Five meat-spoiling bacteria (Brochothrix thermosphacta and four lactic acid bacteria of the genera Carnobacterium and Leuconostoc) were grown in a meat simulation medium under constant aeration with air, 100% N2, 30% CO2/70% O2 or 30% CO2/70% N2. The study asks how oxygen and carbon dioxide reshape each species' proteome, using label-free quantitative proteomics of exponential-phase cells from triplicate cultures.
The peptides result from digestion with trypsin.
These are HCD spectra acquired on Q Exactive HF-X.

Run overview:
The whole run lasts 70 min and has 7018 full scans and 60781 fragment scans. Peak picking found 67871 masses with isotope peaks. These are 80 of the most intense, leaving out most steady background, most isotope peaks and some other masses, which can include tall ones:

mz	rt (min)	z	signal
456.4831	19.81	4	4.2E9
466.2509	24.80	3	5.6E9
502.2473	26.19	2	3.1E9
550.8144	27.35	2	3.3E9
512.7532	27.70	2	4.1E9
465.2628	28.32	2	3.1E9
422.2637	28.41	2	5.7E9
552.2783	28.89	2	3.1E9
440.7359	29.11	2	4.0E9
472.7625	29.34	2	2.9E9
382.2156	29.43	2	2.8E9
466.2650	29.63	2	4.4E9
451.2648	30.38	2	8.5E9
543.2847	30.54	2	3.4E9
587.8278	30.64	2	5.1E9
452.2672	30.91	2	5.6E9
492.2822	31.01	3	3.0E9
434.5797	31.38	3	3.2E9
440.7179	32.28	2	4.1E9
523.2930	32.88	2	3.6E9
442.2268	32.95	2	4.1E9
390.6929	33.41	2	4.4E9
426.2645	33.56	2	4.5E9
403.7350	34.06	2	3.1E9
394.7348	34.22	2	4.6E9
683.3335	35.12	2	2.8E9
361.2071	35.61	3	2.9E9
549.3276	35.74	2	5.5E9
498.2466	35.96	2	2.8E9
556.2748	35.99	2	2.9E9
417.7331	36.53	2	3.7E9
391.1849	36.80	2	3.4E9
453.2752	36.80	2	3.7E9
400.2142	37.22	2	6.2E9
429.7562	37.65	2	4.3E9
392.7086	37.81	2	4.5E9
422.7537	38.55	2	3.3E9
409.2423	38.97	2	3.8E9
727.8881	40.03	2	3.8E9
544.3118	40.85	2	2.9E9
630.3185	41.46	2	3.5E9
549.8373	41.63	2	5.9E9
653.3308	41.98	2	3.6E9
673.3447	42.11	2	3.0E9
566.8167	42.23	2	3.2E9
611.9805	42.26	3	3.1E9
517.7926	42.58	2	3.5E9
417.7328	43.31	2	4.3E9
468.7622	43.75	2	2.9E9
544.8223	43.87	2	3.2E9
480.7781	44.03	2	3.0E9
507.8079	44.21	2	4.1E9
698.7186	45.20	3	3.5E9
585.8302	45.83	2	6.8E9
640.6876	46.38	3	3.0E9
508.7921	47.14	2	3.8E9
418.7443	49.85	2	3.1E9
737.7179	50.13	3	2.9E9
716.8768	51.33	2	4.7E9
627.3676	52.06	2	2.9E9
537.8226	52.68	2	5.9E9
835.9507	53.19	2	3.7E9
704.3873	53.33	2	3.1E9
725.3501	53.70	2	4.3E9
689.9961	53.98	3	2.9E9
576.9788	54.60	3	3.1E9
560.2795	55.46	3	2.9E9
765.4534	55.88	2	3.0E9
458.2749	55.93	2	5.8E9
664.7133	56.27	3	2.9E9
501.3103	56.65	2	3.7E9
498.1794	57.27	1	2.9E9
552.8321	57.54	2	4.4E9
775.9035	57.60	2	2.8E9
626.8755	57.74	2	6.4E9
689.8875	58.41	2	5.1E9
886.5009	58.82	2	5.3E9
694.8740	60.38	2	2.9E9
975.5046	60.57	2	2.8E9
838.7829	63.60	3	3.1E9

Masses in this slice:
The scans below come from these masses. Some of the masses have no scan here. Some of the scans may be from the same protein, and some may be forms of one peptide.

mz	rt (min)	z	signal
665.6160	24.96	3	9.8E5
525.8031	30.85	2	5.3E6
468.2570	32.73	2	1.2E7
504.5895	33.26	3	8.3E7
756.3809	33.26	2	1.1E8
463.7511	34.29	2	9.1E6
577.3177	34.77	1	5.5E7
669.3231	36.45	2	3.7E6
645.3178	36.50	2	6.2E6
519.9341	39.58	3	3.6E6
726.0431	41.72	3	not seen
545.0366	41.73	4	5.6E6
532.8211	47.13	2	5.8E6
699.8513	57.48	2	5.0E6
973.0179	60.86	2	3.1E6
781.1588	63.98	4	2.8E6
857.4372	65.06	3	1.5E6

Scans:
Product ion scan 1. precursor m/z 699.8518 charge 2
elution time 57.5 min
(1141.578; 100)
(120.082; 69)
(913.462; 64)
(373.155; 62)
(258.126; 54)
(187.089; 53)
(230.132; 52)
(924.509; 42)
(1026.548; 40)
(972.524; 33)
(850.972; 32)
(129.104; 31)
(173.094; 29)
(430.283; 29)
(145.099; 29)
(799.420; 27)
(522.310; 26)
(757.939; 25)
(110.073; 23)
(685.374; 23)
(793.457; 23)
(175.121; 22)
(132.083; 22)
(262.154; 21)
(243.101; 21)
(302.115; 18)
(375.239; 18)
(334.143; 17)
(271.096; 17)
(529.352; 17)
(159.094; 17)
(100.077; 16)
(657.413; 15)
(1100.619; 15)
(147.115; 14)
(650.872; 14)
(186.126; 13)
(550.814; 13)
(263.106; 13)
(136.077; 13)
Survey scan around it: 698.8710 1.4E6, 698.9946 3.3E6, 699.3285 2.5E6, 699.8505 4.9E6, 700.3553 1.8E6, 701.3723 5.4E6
Labelled peaks: 175.121 y1+, 262.154 y2+, 375.239 y3+, 522.310 y4+, 685.374 y5+, 799.420 y6+, 913.462 y7+, 1026.548 y8+, 1141.578 y9+, 258.126 b2+, 373.155 b3+, 230.132 a2+, 302.115 internal WD, 120.082 imm(F), 136.077 imm(Y), 159.094 imm(W)
Putative IDs: {"AWDLNNYFLSR": "99%"}

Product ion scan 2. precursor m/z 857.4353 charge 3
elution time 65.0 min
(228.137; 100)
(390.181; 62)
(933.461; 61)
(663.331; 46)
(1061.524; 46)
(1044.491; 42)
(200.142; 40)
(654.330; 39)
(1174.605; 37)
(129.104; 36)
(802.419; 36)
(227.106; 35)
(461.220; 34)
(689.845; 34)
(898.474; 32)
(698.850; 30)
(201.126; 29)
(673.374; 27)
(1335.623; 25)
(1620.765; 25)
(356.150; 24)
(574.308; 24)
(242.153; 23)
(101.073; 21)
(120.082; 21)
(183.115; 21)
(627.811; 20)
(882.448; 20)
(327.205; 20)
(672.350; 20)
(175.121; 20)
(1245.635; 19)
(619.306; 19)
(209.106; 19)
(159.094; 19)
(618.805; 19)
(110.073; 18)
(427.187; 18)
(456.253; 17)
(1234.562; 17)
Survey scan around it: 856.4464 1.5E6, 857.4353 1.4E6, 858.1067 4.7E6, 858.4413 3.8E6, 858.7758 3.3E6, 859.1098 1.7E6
Labelled peaks: 390.181 y3+, 461.220 y4+, 574.308 y5+, 802.419 y7+, 933.461 y8+, 1061.524 y9+, 1174.605 y10+, 1245.635 y11+, 228.137 b2+, 456.253 b4+, 627.811 b11++, 663.331 b12++, 698.850 b13++, 1044.491 y9-NH3+, 882.448 b8-NH3+, 618.805 b11-H2O++, 619.306 b11-NH3++, 654.330 b12-H2O++, 689.845 b13-H2O++, 101.073 a1+, 200.142 a2+, 209.106 internal AH, 227.106 internal PE, 242.153 internal LQ, 356.150 internal PEE, 427.187 internal PEEA, 110.073 imm(H), 120.082 imm(F)
Putative IDs: {"QVDLKPMSPEEAALQMDLLAHSF": "99%"}

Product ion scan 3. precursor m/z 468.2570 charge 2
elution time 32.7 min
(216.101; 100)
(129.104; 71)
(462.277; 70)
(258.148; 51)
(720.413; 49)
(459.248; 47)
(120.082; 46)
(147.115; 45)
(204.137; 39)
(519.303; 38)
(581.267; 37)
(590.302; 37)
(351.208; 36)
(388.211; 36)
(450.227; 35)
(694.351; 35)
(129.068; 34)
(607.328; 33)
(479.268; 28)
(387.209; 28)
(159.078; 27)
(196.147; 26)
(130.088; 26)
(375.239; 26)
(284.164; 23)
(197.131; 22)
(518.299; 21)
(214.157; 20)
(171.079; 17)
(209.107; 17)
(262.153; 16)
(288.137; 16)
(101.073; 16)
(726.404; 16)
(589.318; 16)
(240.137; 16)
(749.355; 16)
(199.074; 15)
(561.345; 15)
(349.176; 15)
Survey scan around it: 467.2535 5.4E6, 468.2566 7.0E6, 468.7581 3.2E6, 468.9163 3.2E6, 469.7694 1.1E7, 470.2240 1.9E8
Labelled peaks: 147.115 y1+, 204.137 y2+, 351.208 y3+, 479.268 y4+, 240.137 y4++, 607.328 y5+, 720.413 y6+, 216.101 b2+, 129.104 y1-H2O+, 130.088 y1-NH3+, 590.302 y5-NH3+, 199.074 b2-NH3+, 459.248 parent-H2O++, 101.073 imm(Q), 120.082 imm(F)
Putative IDs: {"TNIQQFGK": "99%"}

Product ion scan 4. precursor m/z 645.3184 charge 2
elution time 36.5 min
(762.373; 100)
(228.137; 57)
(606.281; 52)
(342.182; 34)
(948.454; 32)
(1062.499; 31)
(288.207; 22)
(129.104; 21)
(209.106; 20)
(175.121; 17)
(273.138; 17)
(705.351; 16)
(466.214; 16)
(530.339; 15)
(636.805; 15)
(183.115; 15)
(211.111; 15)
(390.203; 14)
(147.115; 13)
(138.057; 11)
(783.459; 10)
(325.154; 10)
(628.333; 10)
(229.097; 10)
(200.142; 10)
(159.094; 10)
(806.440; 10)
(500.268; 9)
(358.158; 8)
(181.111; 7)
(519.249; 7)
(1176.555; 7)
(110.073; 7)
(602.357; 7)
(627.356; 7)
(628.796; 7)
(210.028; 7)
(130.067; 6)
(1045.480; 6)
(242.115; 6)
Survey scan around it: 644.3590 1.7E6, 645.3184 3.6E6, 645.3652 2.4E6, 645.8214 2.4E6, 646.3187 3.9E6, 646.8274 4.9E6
Labelled peaks: 147.115 y1+, 390.203 y3+, 519.249 y4+, 606.281 y5+, 705.351 y6+, 762.373 y7+, 948.454 y8+, 1062.499 y9+, 228.137 b2+, 342.182 b3+, 129.104 y1-H2O+, 466.214 y8-NH3++, 1045.480 y9-NH3+, 211.111 b2-NH3+, 325.154 b3-NH3+, 200.142 a2+, 636.805 parent-NH3++, 229.097 internal NN, 358.158 internal NWG, 159.094 imm(W)
Putative IDs: {"LNNWGVSENEK": "99%"}

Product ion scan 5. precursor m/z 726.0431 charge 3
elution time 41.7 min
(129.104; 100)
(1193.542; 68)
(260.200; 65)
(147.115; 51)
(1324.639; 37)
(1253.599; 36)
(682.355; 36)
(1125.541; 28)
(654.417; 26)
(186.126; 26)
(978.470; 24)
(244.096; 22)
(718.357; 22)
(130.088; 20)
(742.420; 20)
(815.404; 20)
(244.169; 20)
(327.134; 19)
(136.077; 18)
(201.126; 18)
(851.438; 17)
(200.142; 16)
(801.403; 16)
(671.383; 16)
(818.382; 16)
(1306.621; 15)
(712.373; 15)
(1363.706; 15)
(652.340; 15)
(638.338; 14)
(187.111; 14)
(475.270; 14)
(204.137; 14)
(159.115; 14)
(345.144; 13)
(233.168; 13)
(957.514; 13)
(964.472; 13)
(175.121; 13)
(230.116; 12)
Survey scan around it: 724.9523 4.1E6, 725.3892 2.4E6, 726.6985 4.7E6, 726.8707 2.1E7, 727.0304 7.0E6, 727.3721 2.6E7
Labelled peaks: 175.121 y1+, 1363.706 y11+, 682.355 y11++, 244.096 b2+, 345.144 b3+, 851.438 y14-NH3++, 327.134 b3-H2O+
Putative IDs: {"DQTLQQVPELAHTQQHFR": "60%", "another sequence or form": "40%"}
Apparently also in the isolation window: KAGAFYYYNDIK (2+, m/z 726.87): 147.115 y1+, 200.142 b2+, 260.200 y2+, 475.270 b5+, 638.338 b6+, 652.340 y5+, 801.403 b7+, 815.404 y6+, 964.472 b8+, 978.470 y7+, 1125.541 y8+, 1193.542 b10+, 1253.599 y10+, 1306.621 b11+, 1324.639 y11+

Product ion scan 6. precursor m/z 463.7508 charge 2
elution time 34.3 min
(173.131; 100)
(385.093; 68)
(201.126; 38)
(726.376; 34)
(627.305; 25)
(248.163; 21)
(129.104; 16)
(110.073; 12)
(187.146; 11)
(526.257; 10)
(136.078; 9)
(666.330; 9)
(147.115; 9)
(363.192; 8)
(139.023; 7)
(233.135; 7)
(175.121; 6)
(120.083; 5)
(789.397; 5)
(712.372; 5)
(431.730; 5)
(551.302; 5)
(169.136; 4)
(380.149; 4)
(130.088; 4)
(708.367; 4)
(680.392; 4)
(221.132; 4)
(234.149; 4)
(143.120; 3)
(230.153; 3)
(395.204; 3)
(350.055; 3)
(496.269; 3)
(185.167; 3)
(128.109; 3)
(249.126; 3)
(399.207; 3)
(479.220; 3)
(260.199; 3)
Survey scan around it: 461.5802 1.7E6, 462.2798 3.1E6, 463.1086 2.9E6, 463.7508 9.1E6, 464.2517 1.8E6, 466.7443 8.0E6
Labelled peaks: 147.115 y1+, 248.163 y2+, 363.192 y3+, 526.257 y4+, 627.305 y5+, 726.376 y6+, 201.126 b2+, 129.104 y1-H2O+, 130.088 y1-NH3+, 230.153 y2-H2O+, 708.367 y6-H2O+, 173.131 a2+, 380.149 internal TYD, 479.220 internal VTYD, 136.078 imm(Y)
Putative IDs: {"SLVTYDTK": "99%"}

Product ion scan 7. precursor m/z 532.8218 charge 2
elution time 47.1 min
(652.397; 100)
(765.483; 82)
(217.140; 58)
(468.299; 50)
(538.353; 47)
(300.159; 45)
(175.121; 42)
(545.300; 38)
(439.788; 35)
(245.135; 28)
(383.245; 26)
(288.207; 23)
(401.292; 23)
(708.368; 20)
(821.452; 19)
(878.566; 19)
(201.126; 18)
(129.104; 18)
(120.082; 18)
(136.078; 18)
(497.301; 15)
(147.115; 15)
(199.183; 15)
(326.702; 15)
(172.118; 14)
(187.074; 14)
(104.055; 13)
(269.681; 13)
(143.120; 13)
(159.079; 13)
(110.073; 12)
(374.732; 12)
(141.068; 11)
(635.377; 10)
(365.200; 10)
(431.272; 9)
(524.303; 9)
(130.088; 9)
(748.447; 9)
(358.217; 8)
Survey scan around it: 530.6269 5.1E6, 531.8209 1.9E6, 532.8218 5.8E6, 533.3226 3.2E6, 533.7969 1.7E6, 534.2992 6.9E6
Labelled peaks: 175.121 y1+, 288.207 y2+, 401.292 y3+, 538.353 y4+, 269.681 y4++, 652.397 y5+, 326.702 y5++, 765.483 y6+, 383.245 y6++, 878.566 y7+, 439.788 y7++, 497.301 y8++, 187.074 b2+, 300.159 b3+, 635.377 y5-NH3+, 374.732 y6-NH3++, 431.272 y7-NH3++, 159.079 a2+, 524.303 parent-NH3++, 365.200 internal LNH, 110.073 imm(H)
Putative IDs: {"ADILNHLIR": "99%"}
Apparently also in the isolation window: MLLYPSVDK (2+, m/z 533.29): 147.115 y1+, 245.135 b2+, 358.217 b3+, 545.300 y5+, 708.368 y6+, 821.452 y7+

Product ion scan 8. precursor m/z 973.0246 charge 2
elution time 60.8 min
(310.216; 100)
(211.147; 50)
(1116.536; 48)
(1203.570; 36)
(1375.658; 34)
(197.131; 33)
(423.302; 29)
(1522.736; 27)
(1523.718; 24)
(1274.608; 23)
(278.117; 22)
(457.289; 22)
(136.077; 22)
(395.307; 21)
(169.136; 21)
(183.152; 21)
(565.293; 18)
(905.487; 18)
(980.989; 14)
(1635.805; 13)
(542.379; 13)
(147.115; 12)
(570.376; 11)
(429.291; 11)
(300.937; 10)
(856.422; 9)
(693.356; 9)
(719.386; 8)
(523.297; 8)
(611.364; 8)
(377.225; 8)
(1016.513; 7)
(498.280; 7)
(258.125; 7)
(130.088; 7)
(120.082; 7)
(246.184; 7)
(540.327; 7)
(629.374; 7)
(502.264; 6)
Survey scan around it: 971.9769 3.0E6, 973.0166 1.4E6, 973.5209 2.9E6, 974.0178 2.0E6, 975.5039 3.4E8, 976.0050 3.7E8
Labelled peaks: 147.115 y1+, 246.184 y2+, 377.225 y3+, 565.293 y5+, 693.356 y6+, 856.422 y7+, 1116.536 y9+, 1203.570 y10+, 1274.608 y11+, 1375.658 y12+, 1522.736 y13+, 1635.805 y14+, 211.147 b2+, 310.216 b3+, 423.302 b4+, 570.376 b5+, 130.088 y1-NH3+, 183.152 a2+, 395.307 a4+, 542.379 a5+, 169.136 internal PV-CO, 197.131 internal PV, 457.289 internal PVLF, 629.374 internal PVLFTA, 120.082 imm(F), 136.077 imm(Y)
Putative IDs: {"LPVLFTASPYYQGMMVK": "90%"}

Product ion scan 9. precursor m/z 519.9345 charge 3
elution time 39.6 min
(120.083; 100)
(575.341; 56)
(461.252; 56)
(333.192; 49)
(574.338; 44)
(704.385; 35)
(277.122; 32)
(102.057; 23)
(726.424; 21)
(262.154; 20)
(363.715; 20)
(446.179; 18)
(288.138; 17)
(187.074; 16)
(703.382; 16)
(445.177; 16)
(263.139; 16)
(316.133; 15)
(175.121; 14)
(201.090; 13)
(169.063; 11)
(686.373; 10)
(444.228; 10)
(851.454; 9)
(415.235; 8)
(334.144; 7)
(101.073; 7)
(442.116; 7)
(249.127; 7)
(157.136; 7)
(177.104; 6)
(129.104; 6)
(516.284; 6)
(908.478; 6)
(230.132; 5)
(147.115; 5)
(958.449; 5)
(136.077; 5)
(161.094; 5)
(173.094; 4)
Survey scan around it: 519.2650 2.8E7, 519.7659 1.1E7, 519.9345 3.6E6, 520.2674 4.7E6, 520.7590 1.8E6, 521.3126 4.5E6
Labelled peaks: 147.115 y1+, 958.449 y8+, 129.104 y1-H2O+, 161.094 a2+
Putative IDs: {"TSQVAITADWSNHK": "60%", "another sequence or form": "40%"}

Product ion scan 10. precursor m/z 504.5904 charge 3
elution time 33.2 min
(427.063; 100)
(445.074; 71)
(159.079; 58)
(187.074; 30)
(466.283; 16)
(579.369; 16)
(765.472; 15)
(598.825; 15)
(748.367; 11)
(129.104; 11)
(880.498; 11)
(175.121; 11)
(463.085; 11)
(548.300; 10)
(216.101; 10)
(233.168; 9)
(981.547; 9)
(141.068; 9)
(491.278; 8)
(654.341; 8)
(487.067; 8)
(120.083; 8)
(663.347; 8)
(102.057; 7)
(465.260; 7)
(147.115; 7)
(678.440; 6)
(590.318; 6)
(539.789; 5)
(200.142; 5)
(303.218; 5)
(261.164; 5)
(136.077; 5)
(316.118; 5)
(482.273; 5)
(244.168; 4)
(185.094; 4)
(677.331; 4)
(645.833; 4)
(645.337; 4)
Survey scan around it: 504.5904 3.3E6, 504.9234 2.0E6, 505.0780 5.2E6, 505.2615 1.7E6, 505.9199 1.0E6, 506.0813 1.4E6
Labelled peaks: 175.121 y1+, 303.218 y2+, 466.283 y3+, 579.369 y4+, 678.440 y5+, 765.472 y6+, 880.498 y7+, 981.547 y8+, 491.278 y8++, 548.300 y9++, 598.825 y10++, 663.347 y11++, 187.074 b2+, 316.118 b3+, 482.273 y8-H2O++, 539.789 y9-NH3++, 654.341 y11-H2O++, 159.079 a2+, 216.101 internal TN, 102.057 imm(E), 136.077 imm(Y)
Putative IDs: {"DAETNTDSVIYKR": "99%"}

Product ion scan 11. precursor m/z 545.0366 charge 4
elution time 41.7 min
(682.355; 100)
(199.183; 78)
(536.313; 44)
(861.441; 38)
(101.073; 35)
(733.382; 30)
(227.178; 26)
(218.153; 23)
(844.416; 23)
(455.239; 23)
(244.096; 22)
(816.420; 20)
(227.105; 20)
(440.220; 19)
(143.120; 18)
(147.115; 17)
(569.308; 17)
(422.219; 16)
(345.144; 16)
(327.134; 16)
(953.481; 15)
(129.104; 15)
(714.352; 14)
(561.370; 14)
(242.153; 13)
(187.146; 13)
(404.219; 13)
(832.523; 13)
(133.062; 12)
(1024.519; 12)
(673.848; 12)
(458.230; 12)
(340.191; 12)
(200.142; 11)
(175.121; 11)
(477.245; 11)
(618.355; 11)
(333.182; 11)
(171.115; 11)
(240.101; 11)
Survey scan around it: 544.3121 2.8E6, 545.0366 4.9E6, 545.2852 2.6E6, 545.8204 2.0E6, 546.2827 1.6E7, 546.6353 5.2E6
Labelled peaks: 175.121 y1+, 816.420 y6+, 953.481 y7+, 477.245 y7++, 1024.519 y8+, 569.308 y9++, 682.355 y11++, 455.239 y11+++, 244.096 b2+, 345.144 b3+, 458.230 b4+, 714.352 b6+, 673.848 y11-NH3++, 327.134 b3-H2O+, 440.220 b4-H2O+, 340.191 internal PEL, 101.073 imm(Q)
Putative IDs: {"DQTLQQVPELAHTQQHFR via the M+1 peak": "99%"}

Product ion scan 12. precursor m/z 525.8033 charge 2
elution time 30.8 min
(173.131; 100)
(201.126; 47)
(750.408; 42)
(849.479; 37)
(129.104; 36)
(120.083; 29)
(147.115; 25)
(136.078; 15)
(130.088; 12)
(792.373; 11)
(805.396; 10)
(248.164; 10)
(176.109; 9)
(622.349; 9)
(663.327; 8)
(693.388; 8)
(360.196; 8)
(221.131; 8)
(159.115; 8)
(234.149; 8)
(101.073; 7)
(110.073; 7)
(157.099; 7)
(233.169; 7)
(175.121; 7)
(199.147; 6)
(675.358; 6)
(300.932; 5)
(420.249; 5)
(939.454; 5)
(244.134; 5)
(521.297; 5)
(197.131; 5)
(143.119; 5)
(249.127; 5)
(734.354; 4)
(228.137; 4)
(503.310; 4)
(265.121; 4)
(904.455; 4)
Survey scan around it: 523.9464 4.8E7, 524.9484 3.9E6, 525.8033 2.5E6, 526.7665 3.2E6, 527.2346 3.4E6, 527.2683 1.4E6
Labelled peaks: 147.115 y1+, 248.164 y2+, 420.249 y4+, 521.297 y5+, 622.349 y6+, 693.388 y7+, 750.408 y8+, 849.479 y9+, 201.126 b2+, 129.104 y1-H2O+, 130.088 y1-NH3+, 173.131 a2+, 157.099 internal VG, 228.137 internal VGA
Putative IDs: {"SIVGATTTATK via the M+1 peak": "99%"}

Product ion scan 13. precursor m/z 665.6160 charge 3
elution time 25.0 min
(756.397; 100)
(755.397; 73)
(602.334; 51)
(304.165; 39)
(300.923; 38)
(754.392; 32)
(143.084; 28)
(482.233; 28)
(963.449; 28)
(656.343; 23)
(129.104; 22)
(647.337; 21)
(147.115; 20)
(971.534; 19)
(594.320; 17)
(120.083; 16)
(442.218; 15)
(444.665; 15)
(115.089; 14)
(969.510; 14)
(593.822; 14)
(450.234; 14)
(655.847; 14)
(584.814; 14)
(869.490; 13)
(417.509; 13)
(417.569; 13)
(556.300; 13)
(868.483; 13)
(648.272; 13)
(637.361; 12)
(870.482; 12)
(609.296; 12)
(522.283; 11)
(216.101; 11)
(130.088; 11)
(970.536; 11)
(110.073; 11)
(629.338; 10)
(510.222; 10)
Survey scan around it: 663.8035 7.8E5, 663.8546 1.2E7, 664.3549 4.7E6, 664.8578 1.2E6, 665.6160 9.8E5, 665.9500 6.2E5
Labelled peaks: 147.115 y1+, 510.222 y4+, 609.296 y5+, 963.449 y8+, 482.233 y8++, 444.665 b8++, 129.104 y1-H2O+, 130.088 y1-NH3+, 450.234 y8-CH4SO++, 110.073 imm(H)
Putative IDs: {"HSDGM[Oxidation]QDTGSPEQVESM[Oxidation]K": "90%"}

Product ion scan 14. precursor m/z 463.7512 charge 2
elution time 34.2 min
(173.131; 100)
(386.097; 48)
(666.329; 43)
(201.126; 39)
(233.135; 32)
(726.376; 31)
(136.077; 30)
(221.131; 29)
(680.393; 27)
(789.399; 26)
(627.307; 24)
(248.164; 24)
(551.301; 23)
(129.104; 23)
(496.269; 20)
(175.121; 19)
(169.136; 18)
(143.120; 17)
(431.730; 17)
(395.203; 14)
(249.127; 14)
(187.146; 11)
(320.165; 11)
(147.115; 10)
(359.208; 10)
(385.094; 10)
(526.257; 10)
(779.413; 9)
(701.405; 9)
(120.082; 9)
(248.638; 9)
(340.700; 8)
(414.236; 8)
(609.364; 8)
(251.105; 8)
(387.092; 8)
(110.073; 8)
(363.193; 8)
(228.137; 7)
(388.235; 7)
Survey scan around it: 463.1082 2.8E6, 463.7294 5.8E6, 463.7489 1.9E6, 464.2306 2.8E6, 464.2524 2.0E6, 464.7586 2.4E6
Same precursor as scan 6 and at about the same time. The peaks in common include scan 6's b2+, y1+, y2+, y3+, y4+, y5+ and y6+.
Labelled peaks: 147.115 y1+, 248.164 y2+, 363.193 y3+, 526.257 y4+, 627.307 y5+, 726.376 y6+, 201.126 b2+, 129.104 y1-H2O+, 173.131 a2+, 136.077 imm(Y)
Putative IDs: {"SLVTYDTK": "99%"}
Apparently also in the isolation window: M[Oxidation]LDYNVR (2+, m/z 463.73): 175.121 y1+, 388.235 y3+, 551.301 y4+, 666.329 y5+, 779.413 y6+

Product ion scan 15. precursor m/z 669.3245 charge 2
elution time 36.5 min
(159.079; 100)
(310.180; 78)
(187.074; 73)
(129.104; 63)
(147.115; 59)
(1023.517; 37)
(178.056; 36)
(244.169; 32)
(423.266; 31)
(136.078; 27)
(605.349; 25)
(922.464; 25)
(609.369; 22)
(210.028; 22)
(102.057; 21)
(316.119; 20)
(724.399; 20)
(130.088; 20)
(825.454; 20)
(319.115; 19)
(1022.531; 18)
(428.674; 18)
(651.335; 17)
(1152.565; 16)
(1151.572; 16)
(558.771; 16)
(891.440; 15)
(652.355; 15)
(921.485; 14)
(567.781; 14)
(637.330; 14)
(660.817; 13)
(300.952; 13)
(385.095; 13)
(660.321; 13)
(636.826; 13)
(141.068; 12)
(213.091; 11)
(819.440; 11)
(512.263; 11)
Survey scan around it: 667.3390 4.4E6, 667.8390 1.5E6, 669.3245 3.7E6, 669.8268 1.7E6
Labelled peaks: 147.115 y1+, 310.180 y2+, 423.266 y3+, 609.369 y5+, 724.399 y6+, 825.454 y7+, 1022.531 y9+, 1151.572 y10+, 187.074 b2+, 316.119 b3+, 129.104 y1-H2O+, 130.088 y1-NH3+, 921.485 y8-H2O+, 922.464 y8-NH3+, 567.781 y10-NH3++, 159.079 a2+, 660.321 parent-H2O++, 213.091 internal ET[Dehydrated], 102.057 imm(E), 136.078 imm(Y), 660.817 parent-H2O++ iso1
Putative IDs: {"DAET[Dehydrated]NTDSVIYK": "75%", "DAETNT[Dehydrated]DSVIYK": "10%", "another sequence or form": "15%"}
The peaks do not settle the modification site.

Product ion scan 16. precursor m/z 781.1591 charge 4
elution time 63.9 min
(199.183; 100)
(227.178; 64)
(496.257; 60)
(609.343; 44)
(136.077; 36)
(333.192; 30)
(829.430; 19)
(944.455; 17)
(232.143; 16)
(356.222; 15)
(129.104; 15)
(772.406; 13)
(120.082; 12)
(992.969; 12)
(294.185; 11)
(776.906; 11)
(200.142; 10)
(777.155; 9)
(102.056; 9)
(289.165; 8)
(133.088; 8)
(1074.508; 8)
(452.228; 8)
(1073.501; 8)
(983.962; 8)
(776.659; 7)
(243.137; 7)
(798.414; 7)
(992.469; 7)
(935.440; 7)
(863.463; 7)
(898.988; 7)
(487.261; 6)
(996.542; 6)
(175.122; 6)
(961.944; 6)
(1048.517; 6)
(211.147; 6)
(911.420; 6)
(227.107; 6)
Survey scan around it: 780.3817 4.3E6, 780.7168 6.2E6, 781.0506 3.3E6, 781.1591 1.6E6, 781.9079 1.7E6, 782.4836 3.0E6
Labelled peaks: 294.185 y2+, 996.542 y8+, 863.463 y14++, 898.988 y15++, 129.104 y1-H2O+, 798.414 y13-NH3++, 200.142 a2+, 776.659 parent-H2O++++, 776.906 parent-NH3++++, 102.056 imm(E), 120.082 imm(F), 777.155 parent-NH3++++ iso1
Putative IDs: {"QVDLKPMSPEEAALQM[Oxidation]DLLAHSFFIFK": "45%", "QVDLKPM[Oxidation]SPEEAALQMDLLAHSFFIFK": "10%", "another sequence or form": "45%"}
The peaks do not settle the modification site.

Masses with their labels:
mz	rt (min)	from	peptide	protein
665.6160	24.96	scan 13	HSDGM[Oxidation]QDTGSPEQVESM[Oxidation]K	Xaa-Pro dipeptidyl-peptidase (A0AB35G0V8)
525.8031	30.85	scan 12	SIVGATTTATK via the M+1 peak	Xaa-Pro dipeptidyl-peptidase (A0AB35G0V8)
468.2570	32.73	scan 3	TNIQQFGK	Xaa-Pro dipeptidyl-peptidase (A0AB35G0V8)
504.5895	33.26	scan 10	DAETNTDSVIYKR	raiA
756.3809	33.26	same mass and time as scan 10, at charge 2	DAETNTDSVIYKR	raiA
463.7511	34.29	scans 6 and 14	SLVTYDTK	Xaa-Pro dipeptidyl-peptidase (A0AB35G0V8)
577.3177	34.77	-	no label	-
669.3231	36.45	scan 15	DAET[Dehydrated]NTDSVIYK (site uncertain)	raiA
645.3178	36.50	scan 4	LNNWGVSENEK	Xaa-Pro dipeptidyl-peptidase (A0AB35G0V8)
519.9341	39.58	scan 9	TSQVAITADWSNHK (uncertain)	Xaa-Pro dipeptidyl-peptidase (A0AB35G0V8), if the peptide is right
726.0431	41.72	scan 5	DQTLQQVPELAHTQQHFR (uncertain)	Xaa-Pro dipeptidyl-peptidase (A0AB35G0V8), if the peptide is right
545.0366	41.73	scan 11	DQTLQQVPELAHTQQHFR via the M+1 peak	Xaa-Pro dipeptidyl-peptidase (A0AB35G0V8)
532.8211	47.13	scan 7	ADILNHLIR	Xaa-Pro dipeptidyl-peptidase (A0AB35G0V8)
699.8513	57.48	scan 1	AWDLNNYFLSR	Xaa-Pro dipeptidyl-peptidase (A0AB35G0V8)
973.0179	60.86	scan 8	LPVLFTASPYYQGMMVK	Xaa-Pro dipeptidyl-peptidase (A0AB35G0V8)
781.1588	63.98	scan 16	QVDLKPMSPEEAALQM[Oxidation]DLLAHSFFIFK (only a guess)	raiA, if the peptide is right
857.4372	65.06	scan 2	QVDLKPMSPEEAALQMDLLAHSF	raiA

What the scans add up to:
- Scans 1, 3, 4, 6, 7, 8, 11, 12, 13 and 14: 9 peptides of Xaa-Pro dipeptidyl-peptidase (KII88_07125, A0AB35G0V8). These scans cover residues 2-9, 34-42, 163-170, 207-223, 264-274, 283-293, 307-324, 563-573 and 614-631 of its 786 residues. Scans 5 and 9 may belong here too.
- Scans 2, 10 and 15: 3 peptides of Ribosome hibernation promoting factor (raiA, A0AB35G175). These scans cover residues 130-152 and 157-169 of its 182 residues. Scan 16 may belong here too.